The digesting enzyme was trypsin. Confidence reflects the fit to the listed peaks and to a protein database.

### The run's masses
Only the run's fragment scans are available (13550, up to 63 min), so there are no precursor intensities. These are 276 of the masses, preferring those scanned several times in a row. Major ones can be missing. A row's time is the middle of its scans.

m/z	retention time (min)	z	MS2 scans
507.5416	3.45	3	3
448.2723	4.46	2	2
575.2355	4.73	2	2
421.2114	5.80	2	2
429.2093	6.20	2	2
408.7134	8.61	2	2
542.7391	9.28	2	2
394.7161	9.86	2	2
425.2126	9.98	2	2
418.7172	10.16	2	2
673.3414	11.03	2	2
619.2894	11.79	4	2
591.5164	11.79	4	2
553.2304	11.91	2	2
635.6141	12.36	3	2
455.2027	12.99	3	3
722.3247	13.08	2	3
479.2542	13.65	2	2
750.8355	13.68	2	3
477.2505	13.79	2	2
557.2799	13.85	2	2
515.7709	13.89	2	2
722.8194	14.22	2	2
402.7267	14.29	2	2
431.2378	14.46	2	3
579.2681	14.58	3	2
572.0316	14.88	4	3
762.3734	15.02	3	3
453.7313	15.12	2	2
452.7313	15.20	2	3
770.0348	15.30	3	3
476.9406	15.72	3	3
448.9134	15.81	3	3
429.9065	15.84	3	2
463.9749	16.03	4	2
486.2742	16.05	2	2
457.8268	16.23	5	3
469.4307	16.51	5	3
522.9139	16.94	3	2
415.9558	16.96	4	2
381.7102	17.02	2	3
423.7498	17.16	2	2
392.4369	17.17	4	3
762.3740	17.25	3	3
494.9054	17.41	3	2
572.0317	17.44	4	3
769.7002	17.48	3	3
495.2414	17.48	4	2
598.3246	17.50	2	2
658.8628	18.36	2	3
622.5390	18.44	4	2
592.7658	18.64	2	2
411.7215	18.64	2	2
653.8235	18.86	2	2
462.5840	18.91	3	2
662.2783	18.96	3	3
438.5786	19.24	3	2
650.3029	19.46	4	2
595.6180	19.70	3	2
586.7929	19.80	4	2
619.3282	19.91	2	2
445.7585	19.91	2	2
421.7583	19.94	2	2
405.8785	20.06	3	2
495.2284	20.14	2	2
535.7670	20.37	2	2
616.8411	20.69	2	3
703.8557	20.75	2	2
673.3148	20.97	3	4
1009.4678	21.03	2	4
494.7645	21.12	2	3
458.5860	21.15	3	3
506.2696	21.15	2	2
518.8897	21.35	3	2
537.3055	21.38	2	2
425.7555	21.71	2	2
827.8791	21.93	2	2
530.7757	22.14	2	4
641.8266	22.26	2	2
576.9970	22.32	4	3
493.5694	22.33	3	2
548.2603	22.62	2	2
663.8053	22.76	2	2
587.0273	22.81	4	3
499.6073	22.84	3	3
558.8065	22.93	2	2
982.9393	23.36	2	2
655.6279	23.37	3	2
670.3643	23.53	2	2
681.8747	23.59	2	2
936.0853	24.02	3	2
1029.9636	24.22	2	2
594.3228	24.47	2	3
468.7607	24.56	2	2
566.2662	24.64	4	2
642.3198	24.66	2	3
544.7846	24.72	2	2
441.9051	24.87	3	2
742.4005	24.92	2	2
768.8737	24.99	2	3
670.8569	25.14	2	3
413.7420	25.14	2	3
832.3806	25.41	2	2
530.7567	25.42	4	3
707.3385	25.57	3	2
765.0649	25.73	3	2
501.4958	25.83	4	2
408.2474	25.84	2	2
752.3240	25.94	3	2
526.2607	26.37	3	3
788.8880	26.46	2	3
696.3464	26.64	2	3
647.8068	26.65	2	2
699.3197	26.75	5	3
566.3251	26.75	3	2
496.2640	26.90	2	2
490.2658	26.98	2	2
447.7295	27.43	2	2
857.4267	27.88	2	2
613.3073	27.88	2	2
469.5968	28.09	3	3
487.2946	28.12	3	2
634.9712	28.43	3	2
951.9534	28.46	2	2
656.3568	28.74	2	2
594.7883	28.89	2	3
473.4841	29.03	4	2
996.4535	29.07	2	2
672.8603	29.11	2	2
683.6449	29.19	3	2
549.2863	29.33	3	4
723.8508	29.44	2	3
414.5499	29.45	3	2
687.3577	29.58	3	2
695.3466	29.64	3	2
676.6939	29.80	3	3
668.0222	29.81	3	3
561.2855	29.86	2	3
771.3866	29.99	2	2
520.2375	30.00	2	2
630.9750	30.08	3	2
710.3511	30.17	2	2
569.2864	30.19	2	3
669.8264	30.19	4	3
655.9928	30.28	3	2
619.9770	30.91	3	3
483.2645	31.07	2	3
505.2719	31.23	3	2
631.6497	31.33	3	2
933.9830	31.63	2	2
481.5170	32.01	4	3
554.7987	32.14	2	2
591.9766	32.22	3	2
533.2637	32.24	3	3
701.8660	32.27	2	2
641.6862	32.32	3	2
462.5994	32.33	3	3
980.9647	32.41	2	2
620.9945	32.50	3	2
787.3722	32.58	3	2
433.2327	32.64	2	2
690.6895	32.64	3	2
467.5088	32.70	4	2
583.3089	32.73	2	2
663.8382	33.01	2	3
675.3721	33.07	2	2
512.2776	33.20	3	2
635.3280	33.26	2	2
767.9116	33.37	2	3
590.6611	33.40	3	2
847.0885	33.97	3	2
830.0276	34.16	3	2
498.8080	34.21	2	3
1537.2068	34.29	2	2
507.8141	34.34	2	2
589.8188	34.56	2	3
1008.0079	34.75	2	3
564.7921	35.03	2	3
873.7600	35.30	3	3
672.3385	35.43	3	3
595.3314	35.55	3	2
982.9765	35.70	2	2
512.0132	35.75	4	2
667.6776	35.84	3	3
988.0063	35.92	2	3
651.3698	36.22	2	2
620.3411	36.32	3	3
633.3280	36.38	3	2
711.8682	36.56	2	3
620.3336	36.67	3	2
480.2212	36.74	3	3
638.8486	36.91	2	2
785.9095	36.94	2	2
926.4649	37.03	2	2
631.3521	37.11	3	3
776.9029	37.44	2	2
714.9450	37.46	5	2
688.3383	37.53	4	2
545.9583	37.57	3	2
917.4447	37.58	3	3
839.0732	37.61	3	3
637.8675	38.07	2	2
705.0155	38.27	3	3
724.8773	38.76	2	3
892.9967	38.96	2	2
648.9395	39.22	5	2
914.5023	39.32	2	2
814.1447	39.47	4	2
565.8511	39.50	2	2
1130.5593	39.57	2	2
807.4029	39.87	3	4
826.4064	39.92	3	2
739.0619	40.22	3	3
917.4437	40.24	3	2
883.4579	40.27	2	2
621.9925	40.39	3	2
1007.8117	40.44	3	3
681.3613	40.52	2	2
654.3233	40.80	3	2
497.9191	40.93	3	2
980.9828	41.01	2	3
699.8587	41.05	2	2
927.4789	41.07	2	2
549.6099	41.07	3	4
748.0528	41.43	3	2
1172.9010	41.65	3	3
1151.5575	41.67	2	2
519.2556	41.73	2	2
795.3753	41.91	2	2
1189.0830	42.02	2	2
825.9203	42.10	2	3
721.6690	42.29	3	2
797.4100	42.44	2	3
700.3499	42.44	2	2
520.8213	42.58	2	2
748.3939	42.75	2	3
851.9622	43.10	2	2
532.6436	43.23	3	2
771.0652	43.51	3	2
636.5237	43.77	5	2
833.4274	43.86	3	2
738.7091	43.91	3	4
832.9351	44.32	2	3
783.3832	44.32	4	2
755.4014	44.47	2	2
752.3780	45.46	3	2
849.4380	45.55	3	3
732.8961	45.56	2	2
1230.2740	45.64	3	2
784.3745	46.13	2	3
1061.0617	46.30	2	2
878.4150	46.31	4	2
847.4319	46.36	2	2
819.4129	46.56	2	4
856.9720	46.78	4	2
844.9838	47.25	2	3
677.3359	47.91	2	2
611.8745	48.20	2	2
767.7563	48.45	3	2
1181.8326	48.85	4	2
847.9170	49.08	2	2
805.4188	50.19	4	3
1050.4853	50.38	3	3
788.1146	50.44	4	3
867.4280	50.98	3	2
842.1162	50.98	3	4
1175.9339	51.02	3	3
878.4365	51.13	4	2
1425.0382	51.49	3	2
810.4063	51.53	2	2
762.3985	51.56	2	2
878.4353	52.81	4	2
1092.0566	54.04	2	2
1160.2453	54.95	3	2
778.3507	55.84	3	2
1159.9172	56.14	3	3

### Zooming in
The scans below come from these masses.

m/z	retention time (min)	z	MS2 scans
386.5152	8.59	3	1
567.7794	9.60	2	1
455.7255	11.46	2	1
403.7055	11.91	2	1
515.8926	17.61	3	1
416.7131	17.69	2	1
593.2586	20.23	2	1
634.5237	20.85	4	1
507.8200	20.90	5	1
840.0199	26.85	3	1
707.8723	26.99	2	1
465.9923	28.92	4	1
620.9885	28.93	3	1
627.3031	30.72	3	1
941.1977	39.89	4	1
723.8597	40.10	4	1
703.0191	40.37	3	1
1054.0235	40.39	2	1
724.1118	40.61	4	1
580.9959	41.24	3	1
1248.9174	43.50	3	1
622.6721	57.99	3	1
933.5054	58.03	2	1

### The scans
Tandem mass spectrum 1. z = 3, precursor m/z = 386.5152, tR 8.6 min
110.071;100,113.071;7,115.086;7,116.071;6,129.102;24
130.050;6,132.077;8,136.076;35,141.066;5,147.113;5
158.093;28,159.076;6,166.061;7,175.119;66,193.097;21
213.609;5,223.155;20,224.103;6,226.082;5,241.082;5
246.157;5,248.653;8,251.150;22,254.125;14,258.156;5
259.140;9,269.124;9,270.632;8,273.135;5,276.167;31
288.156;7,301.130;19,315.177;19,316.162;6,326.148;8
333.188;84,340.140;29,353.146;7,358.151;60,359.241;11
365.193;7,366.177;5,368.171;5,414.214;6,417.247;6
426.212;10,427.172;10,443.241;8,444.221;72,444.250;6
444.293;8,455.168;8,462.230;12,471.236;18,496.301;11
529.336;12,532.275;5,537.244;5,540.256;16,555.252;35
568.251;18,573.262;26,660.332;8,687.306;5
Peptide matches: unknown

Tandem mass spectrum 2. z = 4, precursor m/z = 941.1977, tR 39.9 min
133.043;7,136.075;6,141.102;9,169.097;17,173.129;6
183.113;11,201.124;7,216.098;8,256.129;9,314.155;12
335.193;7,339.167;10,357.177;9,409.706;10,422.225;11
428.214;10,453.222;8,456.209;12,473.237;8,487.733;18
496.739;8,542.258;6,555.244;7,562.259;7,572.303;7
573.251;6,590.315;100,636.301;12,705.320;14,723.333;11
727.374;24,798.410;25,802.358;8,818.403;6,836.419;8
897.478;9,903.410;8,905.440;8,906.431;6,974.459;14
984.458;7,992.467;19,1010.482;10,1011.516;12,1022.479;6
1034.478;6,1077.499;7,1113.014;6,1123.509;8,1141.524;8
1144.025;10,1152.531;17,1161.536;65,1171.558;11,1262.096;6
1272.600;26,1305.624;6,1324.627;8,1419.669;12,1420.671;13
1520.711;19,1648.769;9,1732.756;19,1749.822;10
Peptide matches:
1. QSSGLYSLSSMVTVPASTSETQTFTC[Carbamidomethyl]NVAHPASSTK | 0.99
Annotated peaks: 335.193 (y3), 422.225 (y4), 590.315 (y6), 727.374 (y7), 798.410 (y8), 897.478 (y9), 1011.516 (y10), 1171.558 (y11), 1272.600 (y12), 1419.669 (y13), 1520.711 (y14), 1648.769 (y15), 1749.822 (y16), 1077.499 (y20^2+), 1113.014 (y21^2+), 1161.536 (y22^2+), 216.098 (b2), 473.237 (b5), 636.301 (b6), 723.333 (b7), 836.419 (b8), 1010.482 (b10), 1141.524 (b11), 572.303 (y6-H2O), 974.459 (y18-H2O^2+), 1152.531 (y22-H2O^2+), 456.209 (b5-NH3), 705.320 (b7-H2O), 818.403 (b8-H2O), 905.440 (b9-H2O), 906.431 (b9-NH3), 992.467 (b10-H2O), 1123.509 (b11-H2O), 1324.627 (b13-NH3), 141.102 (int(PA-CO)), 169.097 (int(PA)), 173.129 (int(SL-CO)), 183.113 (int(SL-H2O)), 201.124 (int(SL)), 256.129 (int(PAS)), 357.177 (int(PAST)), 573.251 (int(PASTSE)), 133.043 (imm. C(cam)), 136.075 (imm. Y), 1420.671 (y13 M+1)

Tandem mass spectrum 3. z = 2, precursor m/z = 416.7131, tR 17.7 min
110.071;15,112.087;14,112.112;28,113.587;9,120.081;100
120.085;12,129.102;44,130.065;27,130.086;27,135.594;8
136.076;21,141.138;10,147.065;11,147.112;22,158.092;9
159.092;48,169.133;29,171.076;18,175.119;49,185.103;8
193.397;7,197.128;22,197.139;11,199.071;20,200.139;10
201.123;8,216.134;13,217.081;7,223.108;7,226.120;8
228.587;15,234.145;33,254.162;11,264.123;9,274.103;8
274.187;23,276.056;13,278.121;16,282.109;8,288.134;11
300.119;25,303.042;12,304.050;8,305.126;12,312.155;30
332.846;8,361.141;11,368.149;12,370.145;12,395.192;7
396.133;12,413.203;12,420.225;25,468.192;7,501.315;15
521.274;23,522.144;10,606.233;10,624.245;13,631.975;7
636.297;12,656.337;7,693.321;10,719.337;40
Peptide matches:
1. [Delta:H(2)C(2)]-IGDTWSK | 0.85
Annotated peaks: 147.112 (y1), 234.145 (y2), 420.225 (y3), 521.274 (y4), 636.297 (y5), 693.321 (y6), 197.128 (b2), 312.155 (b3), 413.203 (b4), 129.102 (y1-H2O), 130.086 (y1-NH3), 216.134 (y2-H2O), 395.192 (b4-H2O), 112.112 (a1), 169.133 (a2), 274.103 (int(GDT)), 159.092 (imm. W)

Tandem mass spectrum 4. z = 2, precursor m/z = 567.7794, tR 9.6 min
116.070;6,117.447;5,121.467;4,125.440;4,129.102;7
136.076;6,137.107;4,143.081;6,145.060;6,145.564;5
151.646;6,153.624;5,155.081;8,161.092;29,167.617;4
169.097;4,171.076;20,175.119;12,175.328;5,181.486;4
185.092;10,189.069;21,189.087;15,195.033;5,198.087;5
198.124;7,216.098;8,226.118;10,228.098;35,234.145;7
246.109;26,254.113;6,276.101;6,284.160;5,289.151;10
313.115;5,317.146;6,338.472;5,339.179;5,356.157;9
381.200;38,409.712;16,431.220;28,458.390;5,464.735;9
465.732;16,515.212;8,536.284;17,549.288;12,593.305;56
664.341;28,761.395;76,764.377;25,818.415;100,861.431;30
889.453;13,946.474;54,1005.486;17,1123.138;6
Peptide matches:
1. TSGAGPAGPYTR | 0.99
Annotated peaks: 175.119 (y1), 536.284 (y4), 593.305 (y5), 664.341 (y6), 761.395 (y7), 381.200 (y7^2+), 818.415 (y8), 409.712 (y8^2+), 889.453 (y9), 946.474 (y10), 189.087 (b2), 246.109 (b3), 317.146 (b4), 464.735 (y10-H2O^2+), 171.076 (b2-H2O), 228.098 (b3-H2O), 356.157 (b5-H2O), 161.092 (a2), 289.151 (a4), 145.060 (int(SG)), 155.081 (int(GP)), 169.097 (int(PA)), 198.087 (int(SGA-H2O)), 216.098 (int(SGA)), 226.118 (int(AGP)), 136.076 (imm. Y)

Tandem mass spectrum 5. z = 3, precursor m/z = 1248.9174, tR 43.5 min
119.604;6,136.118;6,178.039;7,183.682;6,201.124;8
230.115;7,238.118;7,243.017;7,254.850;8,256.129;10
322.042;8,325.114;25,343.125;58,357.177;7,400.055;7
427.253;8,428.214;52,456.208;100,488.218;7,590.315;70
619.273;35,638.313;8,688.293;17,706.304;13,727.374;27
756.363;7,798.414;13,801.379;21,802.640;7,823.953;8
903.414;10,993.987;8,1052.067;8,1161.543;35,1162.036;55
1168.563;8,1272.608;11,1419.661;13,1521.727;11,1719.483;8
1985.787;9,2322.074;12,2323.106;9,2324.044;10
Compared with scan 2, this peptide measures about 17.03 Da lighter. The peaks in common include scan 2's y6, y7, y8, y12, y13 and y22^2+. Shifted by that mass: that scan's b5 to 456.208, b6 to 619.273, b7 to 706.304.
Peptide matches:
1. [Gln->pyro-Glu]-QSSGLYSLSSMVTVPASTSETQTFTC[Carbamidomethyl]NVAHPASSTK | 0.90
Annotated peaks: 590.315 (y6), 727.374 (y7), 798.414 (y8), 1272.608 (y12), 1419.661 (y13), 2322.074 (y22), 1161.543 (y22^2+), 343.125 (b4), 456.208 (b5), 619.273 (b6), 706.304 (b7), 325.114 (b4-H2O), 688.293 (b7-H2O), 801.379 (b8-H2O), 428.214 (a5), 201.124 (int(SL)), 230.115 (int(TQ)), 238.118 (int(PAS-H2O)), 256.129 (int(PAS)), 357.177 (int(PAST)), 1162.036 (y22^2+ M+1)

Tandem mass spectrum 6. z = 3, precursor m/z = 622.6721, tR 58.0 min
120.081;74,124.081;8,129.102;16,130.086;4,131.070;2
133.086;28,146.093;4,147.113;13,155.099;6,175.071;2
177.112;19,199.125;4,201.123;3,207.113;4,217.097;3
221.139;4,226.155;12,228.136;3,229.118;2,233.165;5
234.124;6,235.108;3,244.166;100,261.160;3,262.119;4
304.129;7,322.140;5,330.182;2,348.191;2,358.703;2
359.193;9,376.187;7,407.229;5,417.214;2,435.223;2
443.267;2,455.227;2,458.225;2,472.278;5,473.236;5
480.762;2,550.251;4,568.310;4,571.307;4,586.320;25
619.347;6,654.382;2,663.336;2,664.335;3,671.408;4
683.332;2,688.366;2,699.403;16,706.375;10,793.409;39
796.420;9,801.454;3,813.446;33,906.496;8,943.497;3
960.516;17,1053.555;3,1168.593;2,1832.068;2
Peptide matches:
1. KAGTDLLNFLSSFIDPK | 0.99
Annotated peaks: 147.113 (y1), 244.166 (y2), 359.193 (y3), 472.278 (y4), 619.347 (y5), 706.375 (y6), 793.409 (y7), 906.496 (y8), 1053.555 (y9), 473.236 (b5), 586.320 (b6), 699.403 (b7), 813.446 (b8), 407.229 (b8^2+), 960.516 (b9), 480.762 (b9^2+), 129.102 (y1-H2O), 130.086 (y1-NH3), 226.155 (y2-H2O), 688.366 (y6-H2O), 120.081 (b3-H2O^2+), 455.227 (b5-H2O), 568.310 (b6-H2O), 796.420 (b8-NH3), 943.497 (b9-NH3), 671.408 (a7), 175.071 (int(SS)), 201.123 (int(LS)), 207.113 (int(SF-CO)), 217.097 (int(SF-H2O)), 228.136 (int(LN)), 229.118 (int(DL)), 233.165 (int(FL-CO)), 234.124 (int(NF-CO)), 235.108 (int(SF)), 261.160 (int(FL)), 262.119 (int(NF)), 304.129 (int(SSF-H2O)), 322.140 (int(SSF)), 330.182 (int(FLS-H2O)), 348.191 (int(FLS)), 376.187 (int(FID)), 435.223 (int(FLSS))

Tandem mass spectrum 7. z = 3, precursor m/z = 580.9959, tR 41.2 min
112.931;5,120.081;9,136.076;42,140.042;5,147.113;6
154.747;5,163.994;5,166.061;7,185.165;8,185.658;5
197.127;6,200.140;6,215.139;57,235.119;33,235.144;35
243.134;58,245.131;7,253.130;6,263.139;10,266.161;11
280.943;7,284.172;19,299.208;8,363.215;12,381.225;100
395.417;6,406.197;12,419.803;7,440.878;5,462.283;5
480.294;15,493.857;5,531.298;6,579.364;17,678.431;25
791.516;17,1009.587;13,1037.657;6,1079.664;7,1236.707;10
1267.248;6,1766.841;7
Peptide matches:
1. LEYVGGISMLVVVPHK | 0.99
Annotated peaks: 147.113 (y1), 284.172 (y2), 381.225 (y3), 480.294 (y4), 579.364 (y5), 678.431 (y6), 791.516 (y7), 1009.587 (y9), 1236.707 (y12), 243.134 (b2), 406.197 (b3), 266.161 (y2-H2O), 363.215 (y3-H2O), 462.283 (y4-H2O), 215.139 (a2), 197.127 (int(VP)), 235.119 (int(PH)), 235.144 (int(YV-CO)), 245.131 (int(ML)), 263.139 (int(YV)), 136.076 (imm. Y)

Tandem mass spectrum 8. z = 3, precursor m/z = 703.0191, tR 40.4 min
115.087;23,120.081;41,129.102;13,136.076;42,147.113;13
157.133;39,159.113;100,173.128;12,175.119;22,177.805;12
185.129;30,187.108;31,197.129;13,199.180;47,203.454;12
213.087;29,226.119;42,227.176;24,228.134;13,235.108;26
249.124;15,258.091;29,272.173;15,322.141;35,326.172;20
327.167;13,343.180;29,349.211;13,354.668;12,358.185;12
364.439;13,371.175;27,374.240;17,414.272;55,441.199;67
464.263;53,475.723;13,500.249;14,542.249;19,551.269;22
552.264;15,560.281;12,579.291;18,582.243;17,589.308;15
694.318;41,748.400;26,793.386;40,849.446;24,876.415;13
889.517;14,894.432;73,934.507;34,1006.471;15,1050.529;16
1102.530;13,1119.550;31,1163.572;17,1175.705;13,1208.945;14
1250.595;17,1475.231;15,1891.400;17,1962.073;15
Peptide matches:
1. IIGYTPDLDPQTVDDAFAR | 0.90
Annotated peaks: 175.119 (y1), 464.263 (y4), 579.291 (y5), 694.318 (y6), 793.386 (y7), 894.432 (y8), 1119.550 (y10), 560.281 (y10^2+), 227.176 (b2), 551.269 (y10-H2O^2+), 199.180 (a2), 322.141 (int(GYT)), 326.172 (int(PDL)), 327.167 (int(PQT)), 441.199 (int(PDLD)), 120.081 (imm. F), 136.076 (imm. Y)
Likely co-fragmented peptide: ALEWLGGIDTGGSTGYNPGLK [z=3] - 147.113 (y1), 185.129 (b2), 414.272 (y4), 500.249 (b4), 748.400 (y7), 849.446 (y8), 1050.529 (y11)

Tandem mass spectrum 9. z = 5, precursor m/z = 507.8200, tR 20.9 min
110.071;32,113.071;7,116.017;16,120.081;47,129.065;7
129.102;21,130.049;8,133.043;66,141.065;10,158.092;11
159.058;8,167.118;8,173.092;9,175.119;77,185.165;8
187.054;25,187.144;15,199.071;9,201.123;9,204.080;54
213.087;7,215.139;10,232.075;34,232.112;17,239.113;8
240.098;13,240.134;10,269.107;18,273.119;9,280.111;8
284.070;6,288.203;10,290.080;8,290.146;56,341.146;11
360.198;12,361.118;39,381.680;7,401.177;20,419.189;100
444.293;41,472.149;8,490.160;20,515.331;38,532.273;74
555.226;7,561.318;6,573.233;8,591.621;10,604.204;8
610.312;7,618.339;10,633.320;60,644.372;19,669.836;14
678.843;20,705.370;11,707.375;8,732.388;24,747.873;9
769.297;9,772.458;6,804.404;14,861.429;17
Peptide matches:
1. C[Carbamidomethyl]AEENC[Carbamidomethyl]FMHHTEKEVTLEDR | 0.99
Annotated peaks: 175.119 (y1), 290.146 (y2), 419.189 (y3), 532.273 (y4), 633.320 (y5), 732.388 (y6), 861.429 (y7), 610.312 (y10^2+), 678.843 (y11^2+), 232.075 (b2), 361.118 (b3), 490.160 (b4), 604.204 (b5), 158.092 (y1-NH3), 273.119 (y2-NH3), 401.177 (y3-H2O), 669.836 (y11-H2O^2+), 472.149 (b4-H2O), 133.043 (a1), 204.080 (a2), 187.144 (int(TL-CO)), 201.123 (int(VT)), 215.139 (int(TL)), 239.113 (int(HT)), 269.107 (int(MH)), 110.071 (imm. H), 120.081 (imm. F)
Likely co-fragmented peptide: EQTMTEC[Carbamidomethyl]EAGVLR [z=3] - 288.203 (y2), 444.293 (y4), 515.331 (y5), 644.372 (y6), 804.404 (y7)

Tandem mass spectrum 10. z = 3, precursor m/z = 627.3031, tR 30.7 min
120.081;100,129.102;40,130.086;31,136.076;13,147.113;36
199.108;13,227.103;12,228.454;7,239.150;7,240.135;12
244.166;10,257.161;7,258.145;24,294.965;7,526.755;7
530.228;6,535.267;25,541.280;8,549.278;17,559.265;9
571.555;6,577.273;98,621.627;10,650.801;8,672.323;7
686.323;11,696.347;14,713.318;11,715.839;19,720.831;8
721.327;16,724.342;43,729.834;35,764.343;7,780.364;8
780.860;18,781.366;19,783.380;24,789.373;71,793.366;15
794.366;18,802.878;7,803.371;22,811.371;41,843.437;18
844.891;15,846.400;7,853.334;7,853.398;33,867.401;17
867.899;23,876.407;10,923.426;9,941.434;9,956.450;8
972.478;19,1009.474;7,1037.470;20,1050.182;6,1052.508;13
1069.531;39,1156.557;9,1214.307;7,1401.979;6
Peptide matches:
1. RFGSEFSPELQASFQK, carrying a sodium ion in place of a proton (+21.982 Da) at an undetermined site | 0.90
Annotated peaks: 147.113 (y1), 972.478 (y8), 1069.531 (y9), 535.267 (y9^2+), 1156.557 (y10), 577.273 (b5), 724.342 (b6), 811.371 (b7), 530.228 (b9^2+), 650.801 (b11^2+), 686.323 (b12^2+), 729.834 (b13^2+), 803.371 (b14^2+), 867.401 (b15^2+), 129.102 (y1-H2O), 130.086 (y1-NH3), 257.161 (y2-H2O), 258.145 (y2-NH3), 1052.508 (y9-NH3), 526.755 (y9-NH3^2+), 853.398 (y15-H2O^2+), 559.265 (b5-H2O), 793.366 (b7-H2O), 720.831 (b13-H2O^2+), 721.327 (b13-NH3^2+), 794.366 (b14-H2O^2+), 549.278 (a5), 696.347 (a6), 783.380 (a7), 621.627 (precursor-NH3^3+), 120.081 (imm. F), 867.899 (b15^2+ M+1)

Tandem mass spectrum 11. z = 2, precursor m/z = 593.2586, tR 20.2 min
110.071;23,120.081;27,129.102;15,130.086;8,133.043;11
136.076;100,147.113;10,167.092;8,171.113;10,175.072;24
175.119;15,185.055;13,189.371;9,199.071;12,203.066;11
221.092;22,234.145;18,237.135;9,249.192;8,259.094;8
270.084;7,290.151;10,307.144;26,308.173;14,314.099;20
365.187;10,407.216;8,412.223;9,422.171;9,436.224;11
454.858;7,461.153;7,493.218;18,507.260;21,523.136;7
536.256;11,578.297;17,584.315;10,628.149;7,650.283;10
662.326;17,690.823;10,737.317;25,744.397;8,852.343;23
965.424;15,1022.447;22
Peptide matches: no peptide assigned

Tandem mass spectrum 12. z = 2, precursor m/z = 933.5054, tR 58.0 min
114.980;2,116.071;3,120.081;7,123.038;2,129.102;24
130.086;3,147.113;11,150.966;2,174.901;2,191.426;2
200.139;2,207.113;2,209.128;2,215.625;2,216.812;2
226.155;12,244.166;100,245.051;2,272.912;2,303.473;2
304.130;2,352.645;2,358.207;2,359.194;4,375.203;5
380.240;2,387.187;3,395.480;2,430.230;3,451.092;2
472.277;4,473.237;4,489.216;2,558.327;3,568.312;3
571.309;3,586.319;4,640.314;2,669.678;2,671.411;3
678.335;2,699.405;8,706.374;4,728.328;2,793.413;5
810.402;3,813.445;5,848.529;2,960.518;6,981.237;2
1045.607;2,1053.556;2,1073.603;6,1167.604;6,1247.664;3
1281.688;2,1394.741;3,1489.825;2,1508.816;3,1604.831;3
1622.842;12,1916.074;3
The same neutral mass as scan 6, in a different charge state and at about the same time. Recurring here: scan 6's b9, y1, y2, y3, y4, y6, y7 and y9.
Peptide matches:
1. KAGTDLLNFLSSFIDPK | 0.99
Annotated peaks: 147.113 (y1), 244.166 (y2), 359.194 (y3), 472.277 (y4), 706.374 (y6), 793.413 (y7), 1053.556 (y9), 1167.604 (y10), 1508.816 (y13), 200.139 (b2), 358.207 (b4), 473.237 (b5), 586.319 (b6), 699.405 (b7), 813.445 (b8), 960.518 (b9), 1073.603 (b10), 1247.664 (b12), 1394.741 (b13), 1622.842 (b15), 129.102 (y1-H2O), 130.086 (y1-NH3), 226.155 (y2-H2O), 568.312 (b6-H2O), 1489.825 (b14-H2O), 1604.831 (b15-H2O), 558.327 (a6), 671.411 (a7), 1045.607 (a10), 375.203 (int(LNF)), 387.187 (int(GTDL)), 120.081 (imm. F)

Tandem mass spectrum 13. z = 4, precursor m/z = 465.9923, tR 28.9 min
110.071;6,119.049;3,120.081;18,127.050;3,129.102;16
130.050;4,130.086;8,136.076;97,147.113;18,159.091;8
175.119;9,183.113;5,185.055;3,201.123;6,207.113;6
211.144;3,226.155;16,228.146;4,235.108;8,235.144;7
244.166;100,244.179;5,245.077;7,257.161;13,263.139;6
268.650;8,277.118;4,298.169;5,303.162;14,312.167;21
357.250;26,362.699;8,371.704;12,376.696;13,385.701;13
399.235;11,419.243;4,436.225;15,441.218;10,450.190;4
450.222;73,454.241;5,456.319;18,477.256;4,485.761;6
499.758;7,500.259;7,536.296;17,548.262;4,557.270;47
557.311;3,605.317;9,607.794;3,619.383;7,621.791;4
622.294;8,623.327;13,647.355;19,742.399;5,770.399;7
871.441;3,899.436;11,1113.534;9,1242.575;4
Peptide matches:
1. RIEHSFEVDEYVLPK | 0.99
Annotated peaks: 147.113 (y1), 244.166 (y2), 357.250 (y3), 456.319 (y4), 619.383 (y5), 399.235 (b3), 536.296 (b4), 268.650 (b4^2+), 623.327 (b5), 312.167 (b5^2+), 770.399 (b6), 385.701 (b6^2+), 899.436 (b7), 450.222 (b7^2+), 499.758 (b8^2+), 1113.534 (b9), 557.270 (b9^2+), 1242.575 (b10), 621.791 (b10^2+), 129.102 (y1-H2O), 130.086 (y1-NH3), 226.155 (y2-H2O), 605.317 (b5-H2O), 303.162 (b5-H2O^2+), 376.696 (b6-H2O^2+), 441.218 (b7-H2O^2+), 548.262 (b9-H2O^2+), 742.399 (a6), 871.441 (a7), 207.113 (int(SF-CO)), 211.144 (int(LP)), 235.108 (int(SF)), 235.144 (int(YV-CO)), 245.077 (int(DE)), 263.139 (int(YV)), 277.118 (int(FE)), 110.071 (imm. H), 120.081 (imm. F), 136.076 (imm. Y), 500.259 (b8^2+ M+1)

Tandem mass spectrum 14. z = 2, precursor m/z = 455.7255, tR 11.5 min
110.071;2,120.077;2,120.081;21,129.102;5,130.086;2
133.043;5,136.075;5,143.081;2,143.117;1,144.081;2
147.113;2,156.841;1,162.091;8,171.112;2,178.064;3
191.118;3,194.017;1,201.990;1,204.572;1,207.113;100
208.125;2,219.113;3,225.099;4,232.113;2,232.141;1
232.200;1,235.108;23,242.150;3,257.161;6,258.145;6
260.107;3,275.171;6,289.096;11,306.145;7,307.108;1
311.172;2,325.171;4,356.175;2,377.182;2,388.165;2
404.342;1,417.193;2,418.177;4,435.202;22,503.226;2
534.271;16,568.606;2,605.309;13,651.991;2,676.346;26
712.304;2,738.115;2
Peptide matches:
1. SFAAVC[Carbamidomethyl]QK | 0.99
Annotated peaks: 147.113 (y1), 275.171 (y2), 435.202 (y3), 534.271 (y4), 605.309 (y5), 676.346 (y6), 235.108 (b2), 306.145 (b3), 377.182 (b4), 129.102 (y1-H2O), 130.086 (y1-NH3), 257.161 (y2-H2O), 258.145 (y2-NH3), 417.193 (y3-H2O), 418.177 (y3-NH3), 207.113 (a2), 143.081 (int(AA)), 143.117 (int(AV-CO)), 171.112 (int(AV)), 191.118 (int(FA-CO)), 219.113 (int(FA)), 232.113 (int(VC[Carbamidomethyl]-CO)), 242.150 (int(AAV)), 260.107 (int(VC[Carbamidomethyl])), 289.096 (int(C[Carbamidomethyl]Q)), 388.165 (int(VC[Carbamidomethyl]Q)), 120.081 (imm. F), 133.043 (imm. C(cam))

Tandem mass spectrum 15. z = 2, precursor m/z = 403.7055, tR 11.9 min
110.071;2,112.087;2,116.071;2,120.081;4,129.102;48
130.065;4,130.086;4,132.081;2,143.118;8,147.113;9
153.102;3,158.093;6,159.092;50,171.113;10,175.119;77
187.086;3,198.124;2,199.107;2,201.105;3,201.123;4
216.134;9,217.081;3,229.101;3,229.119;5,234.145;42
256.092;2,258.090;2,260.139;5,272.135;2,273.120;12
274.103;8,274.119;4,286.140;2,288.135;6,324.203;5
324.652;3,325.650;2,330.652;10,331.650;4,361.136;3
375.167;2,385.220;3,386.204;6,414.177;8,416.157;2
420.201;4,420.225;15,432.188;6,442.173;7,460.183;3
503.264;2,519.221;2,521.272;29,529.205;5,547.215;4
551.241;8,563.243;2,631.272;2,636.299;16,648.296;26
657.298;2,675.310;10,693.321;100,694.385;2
Against scan 3, this peptide measures about 26.02 Da lighter. Shared peaks include that scan's y1, y2, y3, y4, y5 and y6. Shifted by that mass: that scan's b2 to 171.113, b3 to 286.140.
Peptide matches:
1. IGDTWSK | 0.99
Annotated peaks: 147.113 (y1), 234.145 (y2), 420.225 (y3), 521.272 (y4), 636.299 (y5), 693.321 (y6), 171.113 (b2), 286.140 (b3), 129.102 (y1-H2O), 130.086 (y1-NH3), 216.134 (y2-H2O), 503.264 (y4-H2O), 675.310 (y6-H2O), 153.102 (b2-H2O), 143.118 (a2), 217.081 (int(DT)), 256.092 (int(GDT-H2O)), 260.139 (int(TW-CO)), 274.103 (int(GDT)), 274.119 (int(WS)), 288.135 (int(TW)), 375.167 (int(TWS)), 460.183 (int(GDTW)), 159.092 (imm. W)

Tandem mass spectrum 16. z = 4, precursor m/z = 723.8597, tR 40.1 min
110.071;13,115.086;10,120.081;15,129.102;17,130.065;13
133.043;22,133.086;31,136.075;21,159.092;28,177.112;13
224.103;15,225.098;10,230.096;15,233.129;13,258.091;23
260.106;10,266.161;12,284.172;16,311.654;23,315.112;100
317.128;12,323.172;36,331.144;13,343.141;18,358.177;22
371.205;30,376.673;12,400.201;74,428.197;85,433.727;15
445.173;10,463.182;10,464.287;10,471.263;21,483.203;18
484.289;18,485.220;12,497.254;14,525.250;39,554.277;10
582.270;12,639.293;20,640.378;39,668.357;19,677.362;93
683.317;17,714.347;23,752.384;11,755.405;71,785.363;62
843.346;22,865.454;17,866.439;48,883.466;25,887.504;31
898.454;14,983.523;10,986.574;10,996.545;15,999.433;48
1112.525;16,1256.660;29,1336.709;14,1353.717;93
Peptide matches:
1. WSSPPQC[Carbamidomethyl]VGLPC[Carbamidomethyl]GLPPYIQN[Deamidated]GVISHK | 0.99
Annotated peaks: 284.172 (y2), 371.205 (y3), 484.289 (y4), 640.378 (y6), 755.405 (y7), 883.466 (y8), 996.545 (y9), 1256.660 (y11), 1353.717 (y12), 677.362 (y12^2+), 683.317 (b6), 843.346 (b7), 999.433 (b9), 1112.525 (b10), 129.102 (y1-H2O), 266.161 (y2-H2O), 865.454 (y8-H2O), 866.439 (y8-NH3), 433.727 (y8-NH3^2+), 668.357 (y12-H2O^2+), 343.141 (b3-H2O), 225.098 (int(SH)), 230.096 (int(PC[Carbamidomethyl]-CO)), 258.091 (int(PC[Carbamidomethyl])), 260.106 (int(C[Carbamidomethyl]V)), 315.112 (int(PC[Carbamidomethyl]G)), 317.128 (int(C[Carbamidomethyl]VG)), 323.172 (int(PPQ)), 331.144 (int(C[Carbamidomethyl]GL)), 358.177 (int(PPY)), 428.197 (int(GLPC[Carbamidomethyl])), 471.263 (int(LPPY)), 483.203 (int(PPQC[Carbamidomethyl])), 485.220 (int(PQC[Carbamidomethyl]V)), 525.250 (int(PC[Carbamidomethyl]GLP)), 582.270 (int(PPQC[Carbamidomethyl]V)), 639.293 (int(PPQC[Carbamidomethyl]VG)), 714.347 (int(PPYIQN[Deamidated])), 110.071 (imm. H), 133.043 (imm. C(cam)), 136.075 (imm. Y), 159.092 (imm. W)

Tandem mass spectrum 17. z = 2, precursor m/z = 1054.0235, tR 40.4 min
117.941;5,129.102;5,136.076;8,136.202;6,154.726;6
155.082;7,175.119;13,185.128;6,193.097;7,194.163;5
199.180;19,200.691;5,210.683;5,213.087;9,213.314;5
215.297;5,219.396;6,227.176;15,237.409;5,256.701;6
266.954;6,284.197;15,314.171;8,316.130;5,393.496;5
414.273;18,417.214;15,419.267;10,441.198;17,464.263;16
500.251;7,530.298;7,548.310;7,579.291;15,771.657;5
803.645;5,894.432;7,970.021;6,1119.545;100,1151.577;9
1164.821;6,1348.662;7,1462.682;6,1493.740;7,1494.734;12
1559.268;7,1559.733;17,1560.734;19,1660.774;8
The same neutral mass as scan 8, in a different charge state and at about the same time. The peaks in common include scan 8's b2, y1, y4, y5, y8 and y10.
Peptide matches:
1. IIGYTPDLDPQTVDDAFAR | 0.99
Annotated peaks: 175.119 (y1), 464.263 (y4), 579.291 (y5), 894.432 (y8), 1119.545 (y10), 1462.682 (y13), 1559.733 (y14), 1660.774 (y15), 227.176 (b2), 284.197 (b3), 548.310 (b5), 530.298 (b5-H2O), 199.180 (a2), 213.087 (int(PD)), 441.198 (int(PDLD)), 136.076 (imm. Y), 1560.734 (y14 M+1)
Likely co-fragmented peptide: ALEWLGGIDTGGSTGYNPGLK [z=2] - 185.128 (b2), 314.171 (b3), 414.273 (y4), 500.251 (b4), 1151.577 (y12)

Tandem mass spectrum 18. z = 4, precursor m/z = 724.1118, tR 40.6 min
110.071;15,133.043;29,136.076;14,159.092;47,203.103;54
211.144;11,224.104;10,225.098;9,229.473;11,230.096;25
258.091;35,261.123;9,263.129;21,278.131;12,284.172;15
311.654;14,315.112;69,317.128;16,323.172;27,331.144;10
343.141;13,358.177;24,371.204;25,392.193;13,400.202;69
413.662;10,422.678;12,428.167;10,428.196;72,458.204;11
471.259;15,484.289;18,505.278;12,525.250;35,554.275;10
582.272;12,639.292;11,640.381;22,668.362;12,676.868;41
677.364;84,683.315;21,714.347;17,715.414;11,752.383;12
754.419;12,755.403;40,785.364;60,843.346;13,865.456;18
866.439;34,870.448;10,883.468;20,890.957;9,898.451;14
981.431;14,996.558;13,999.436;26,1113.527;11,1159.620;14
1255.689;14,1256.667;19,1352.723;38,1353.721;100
Peptide matches:
1. WSSPPQC[Carbamidomethyl]VGLPC[Carbamidomethyl]GLPPYIQN[Deamidated]GVISHK at M+1 | 0.90
Annotated peaks: 284.172 (y2), 371.204 (y3), 484.289 (y4), 640.381 (y6), 755.403 (y7), 883.468 (y8), 996.558 (y9), 1159.620 (y10), 1256.667 (y11), 1353.721 (y12), 677.364 (y12^2+), 890.957 (y16^2+), 458.204 (b4), 683.315 (b6), 843.346 (b7), 999.436 (b9), 865.456 (y8-H2O), 866.439 (y8-NH3), 668.362 (y12-H2O^2+), 343.141 (b3-H2O), 981.431 (b9-H2O), 211.144 (int(LP)), 225.098 (int(SH)), 230.096 (int(PC[Carbamidomethyl]-CO)), 258.091 (int(PC[Carbamidomethyl])), 261.123 (int(PY)), 315.112 (int(PC[Carbamidomethyl]G)), 317.128 (int(C[Carbamidomethyl]VG)), 323.172 (int(PPQ)), 331.144 (int(C[Carbamidomethyl]GL)), 358.177 (int(PPY)), 428.196 (int(GLPC[Carbamidomethyl])), 471.259 (int(LPPY)), 525.250 (int(PC[Carbamidomethyl]GLP)), 582.272 (int(PPQC[Carbamidomethyl]V)), 639.292 (int(PPQC[Carbamidomethyl]VG)), 714.347 (int(PPYIQN[Deamidated])), 110.071 (imm. H), 133.043 (imm. C(cam)), 136.076 (imm. Y), 159.092 (imm. W)

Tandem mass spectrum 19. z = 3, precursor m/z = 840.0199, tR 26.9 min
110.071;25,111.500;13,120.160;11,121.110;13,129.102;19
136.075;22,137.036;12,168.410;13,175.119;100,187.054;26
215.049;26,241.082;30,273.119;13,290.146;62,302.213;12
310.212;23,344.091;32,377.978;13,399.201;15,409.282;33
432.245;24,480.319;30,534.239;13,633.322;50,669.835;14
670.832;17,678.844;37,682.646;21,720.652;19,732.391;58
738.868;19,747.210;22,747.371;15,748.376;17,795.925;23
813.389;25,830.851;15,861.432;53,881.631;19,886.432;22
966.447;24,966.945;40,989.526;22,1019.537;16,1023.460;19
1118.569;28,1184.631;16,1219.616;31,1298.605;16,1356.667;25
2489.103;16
Compared with scan 9, this peptide measures about 17.03 Da lighter. The peaks in common include that scan's y1, y2, y5, y6, y7 and y11^2+. Shifted by that mass: scan 9's b2 to 215.049, b3 to 344.091.
Peptide matches:
1. C[Pyro-carbamidomethyl]AEENC[Carbamidomethyl]FMHHTEKEVTLEDR | 0.75
Annotated peaks: 175.119 (y1), 290.146 (y2), 633.322 (y5), 732.391 (y6), 861.432 (y7), 989.526 (y8), 1118.569 (y9), 1219.616 (y10), 1356.667 (y11), 678.844 (y11^2+), 747.371 (y12^2+), 886.432 (y14^2+), 966.447 (y15^2+), 1023.460 (y16^2+), 215.049 (b2), 344.091 (b3), 747.210 (b6), 273.119 (y2-NH3), 669.835 (y11-H2O^2+), 187.054 (a2), 110.071 (imm. H), 966.945 (y15^2+ M+1)

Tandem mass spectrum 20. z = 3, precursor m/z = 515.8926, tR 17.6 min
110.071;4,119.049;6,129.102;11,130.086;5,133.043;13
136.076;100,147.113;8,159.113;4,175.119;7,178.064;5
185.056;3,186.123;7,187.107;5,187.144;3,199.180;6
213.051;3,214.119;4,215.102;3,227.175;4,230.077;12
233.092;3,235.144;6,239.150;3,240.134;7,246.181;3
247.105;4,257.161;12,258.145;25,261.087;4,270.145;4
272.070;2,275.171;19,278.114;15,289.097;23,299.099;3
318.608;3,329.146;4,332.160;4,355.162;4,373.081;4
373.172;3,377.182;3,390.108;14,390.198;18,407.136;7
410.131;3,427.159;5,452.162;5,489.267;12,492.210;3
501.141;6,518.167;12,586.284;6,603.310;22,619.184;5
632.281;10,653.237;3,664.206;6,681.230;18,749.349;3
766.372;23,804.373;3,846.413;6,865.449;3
Peptide matches:
1. DNC[Carbamidomethyl]QYVYNVDQK | 0.99
Annotated peaks: 147.113 (y1), 275.171 (y2), 390.198 (y3), 489.267 (y4), 603.310 (y5), 766.372 (y6), 865.449 (y7), 230.077 (b2), 390.108 (b3), 518.167 (b4), 681.230 (b5), 129.102 (y1-H2O), 130.086 (y1-NH3), 257.161 (y2-H2O), 258.145 (y2-NH3), 373.172 (y3-NH3), 586.284 (y5-NH3), 749.349 (y6-NH3), 213.051 (b2-NH3), 373.081 (b3-NH3), 501.141 (b4-NH3), 664.206 (b5-NH3), 653.237 (a5), 186.123 (int(NV-CO)), 187.107 (int(VD-CO)), 214.119 (int(NV)), 215.102 (int(VD)), 278.114 (int(YN)), 289.097 (int(C[Carbamidomethyl]Q)), 329.146 (int(NVD)), 377.182 (int(VYN)), 452.162 (int(C[Carbamidomethyl]QY)), 492.210 (int(YNVD)), 133.043 (imm. C(cam)), 136.076 (imm. Y)

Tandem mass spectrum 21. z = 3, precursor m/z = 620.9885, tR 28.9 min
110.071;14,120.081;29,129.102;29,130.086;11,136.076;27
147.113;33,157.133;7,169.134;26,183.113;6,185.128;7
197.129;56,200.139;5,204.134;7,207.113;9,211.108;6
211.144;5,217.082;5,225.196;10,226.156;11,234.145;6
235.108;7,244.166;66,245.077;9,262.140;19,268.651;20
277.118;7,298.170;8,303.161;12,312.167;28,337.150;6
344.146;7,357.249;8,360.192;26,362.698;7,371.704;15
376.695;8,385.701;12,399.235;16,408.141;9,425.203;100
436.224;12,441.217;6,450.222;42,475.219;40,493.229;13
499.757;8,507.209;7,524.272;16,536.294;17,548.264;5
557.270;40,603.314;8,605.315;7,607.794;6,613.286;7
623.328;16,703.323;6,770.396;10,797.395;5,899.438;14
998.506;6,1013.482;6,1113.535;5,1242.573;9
Same neutral mass as scan 13, at another charge and at about the same time. Recurring here: scan 13's b7^2+, b8^2+, b9, b9^2+, b10, y1, y2 and y3.
Peptide matches:
1. RIEHSFEVDEYVLPK | 0.99
Annotated peaks: 147.113 (y1), 244.166 (y2), 357.249 (y3), 399.235 (b3), 536.294 (b4), 268.651 (b4^2+), 623.328 (b5), 312.167 (b5^2+), 770.396 (b6), 385.701 (b6^2+), 899.438 (b7), 450.222 (b7^2+), 998.506 (b8), 499.757 (b8^2+), 1113.535 (b9), 557.270 (b9^2+), 1242.573 (b10), 703.323 (b11^2+), 129.102 (y1-H2O), 130.086 (y1-NH3), 226.156 (y2-H2O), 605.315 (b5-H2O), 303.161 (b5-H2O^2+), 376.695 (b6-H2O^2+), 441.217 (b7-H2O^2+), 548.264 (b9-H2O^2+), 207.113 (int(SF-CO)), 211.144 (int(LP)), 217.082 (int(DE-CO)), 235.108 (int(SF)), 245.077 (int(DE)), 277.118 (int(FE)), 344.146 (int(EVD)), 408.141 (int(DEY)), 507.209 (int(VDEY)), 110.071 (imm. H), 120.081 (imm. F), 136.076 (imm. Y)

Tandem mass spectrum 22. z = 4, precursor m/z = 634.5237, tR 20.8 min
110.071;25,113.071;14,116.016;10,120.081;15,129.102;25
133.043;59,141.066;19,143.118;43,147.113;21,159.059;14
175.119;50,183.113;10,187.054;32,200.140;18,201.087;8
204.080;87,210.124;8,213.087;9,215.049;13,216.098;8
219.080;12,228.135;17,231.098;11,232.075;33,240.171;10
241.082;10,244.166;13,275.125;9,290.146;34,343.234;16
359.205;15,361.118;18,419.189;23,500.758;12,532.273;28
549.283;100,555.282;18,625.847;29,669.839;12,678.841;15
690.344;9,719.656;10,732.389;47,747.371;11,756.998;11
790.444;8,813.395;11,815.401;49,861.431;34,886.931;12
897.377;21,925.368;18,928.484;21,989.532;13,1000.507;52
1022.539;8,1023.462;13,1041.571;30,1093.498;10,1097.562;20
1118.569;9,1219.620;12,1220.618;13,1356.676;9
Same neutral mass as scan 9, in a different charge state and at about the same time. Recurring here: scan 9's b3, y1, y2, y3, y4, y6, y7 and y11^2+.
Peptide matches:
1. C[Carbamidomethyl]AEENC[Carbamidomethyl]FMHHTEKEVTLEDR | 0.99
Annotated peaks: 175.119 (y1), 290.146 (y2), 419.189 (y3), 532.273 (y4), 732.389 (y6), 861.431 (y7), 989.532 (y8), 1118.569 (y9), 1219.620 (y10), 1356.676 (y11), 678.841 (y11^2+), 747.371 (y12^2+), 1023.462 (y16^2+), 232.075 (b2), 361.118 (b3), 669.839 (y11-H2O^2+), 133.043 (a1), 204.080 (a2), 110.071 (imm. H), 120.081 (imm. F), 1220.618 (y10 M+1)

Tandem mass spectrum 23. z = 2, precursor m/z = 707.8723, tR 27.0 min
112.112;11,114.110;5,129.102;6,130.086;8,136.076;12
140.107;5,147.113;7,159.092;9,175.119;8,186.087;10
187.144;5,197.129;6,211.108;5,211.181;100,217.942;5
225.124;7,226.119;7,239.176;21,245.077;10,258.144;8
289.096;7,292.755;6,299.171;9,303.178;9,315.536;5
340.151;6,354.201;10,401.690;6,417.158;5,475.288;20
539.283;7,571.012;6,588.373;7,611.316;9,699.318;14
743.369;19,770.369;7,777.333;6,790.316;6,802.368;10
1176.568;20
Peptide matches:
1. [Delta:H(2)C(2)]-LVDGQC[Carbamidomethyl]QISLQK | 0.85
Annotated peaks: 147.113 (y1), 475.288 (y4), 588.373 (y5), 1176.568 (y10), 140.107 (b1), 239.176 (b2), 354.201 (b3), 539.283 (b5), 699.318 (b6), 129.102 (y1-H2O), 130.086 (y1-NH3), 258.144 (y2-NH3), 112.112 (a1), 211.181 (a2), 186.087 (int(GQ)), 289.096 (int(QC[Carbamidomethyl])), 417.158 (int(QC[Carbamidomethyl]Q))

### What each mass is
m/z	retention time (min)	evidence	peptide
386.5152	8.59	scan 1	unassigned
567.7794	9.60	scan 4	TSGAGPAGPYTR
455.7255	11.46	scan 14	SFAAVC[Carbamidomethyl]QK
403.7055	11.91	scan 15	IGDTWSK
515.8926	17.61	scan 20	DNC[Carbamidomethyl]QYVYNVDQK
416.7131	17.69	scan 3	[Delta:H(2)C(2)]-IGDTWSK
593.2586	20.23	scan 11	unassigned
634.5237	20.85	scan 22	C[Carbamidomethyl]AEENC[Carbamidomethyl]FMHHTEKEVTLEDR
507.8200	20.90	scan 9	C[Carbamidomethyl]AEENC[Carbamidomethyl]FMHHTEKEVTLEDR
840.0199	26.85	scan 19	C[Pyro-carbamidomethyl]AEENC[Carbamidomethyl]FMHHTEKEVTLEDR (uncertain)
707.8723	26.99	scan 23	[Delta:H(2)C(2)]-LVDGQC[Carbamidomethyl]QISLQK
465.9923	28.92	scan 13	RIEHSFEVDEYVLPK
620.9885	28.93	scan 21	RIEHSFEVDEYVLPK
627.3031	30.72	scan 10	RFGSEFSPELQASFQK plus a sodium ion in place of a proton (+21.982 Da), site not determined
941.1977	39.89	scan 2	QSSGLYSLSSMVTVPASTSETQTFTC[Carbamidomethyl]NVAHPASSTK
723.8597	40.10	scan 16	WSSPPQC[Carbamidomethyl]VGLPC[Carbamidomethyl]GLPPYIQN[Deamidated]GVISHK
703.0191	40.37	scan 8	IIGYTPDLDPQTVDDAFAR
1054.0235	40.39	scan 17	IIGYTPDLDPQTVDDAFAR
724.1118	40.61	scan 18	WSSPPQC[Carbamidomethyl]VGLPC[Carbamidomethyl]GLPPYIQN[Deamidated]GVISHK at M+1
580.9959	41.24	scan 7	LEYVGGISMLVVVPHK
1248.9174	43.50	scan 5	[Gln->pyro-Glu]-QSSGLYSLSSMVTVPASTSETQTFTC[Carbamidomethyl]NVAHPASSTK
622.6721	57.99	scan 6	KAGTDLLNFLSSFIDPK
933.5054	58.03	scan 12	KAGTDLLNFLSSFIDPK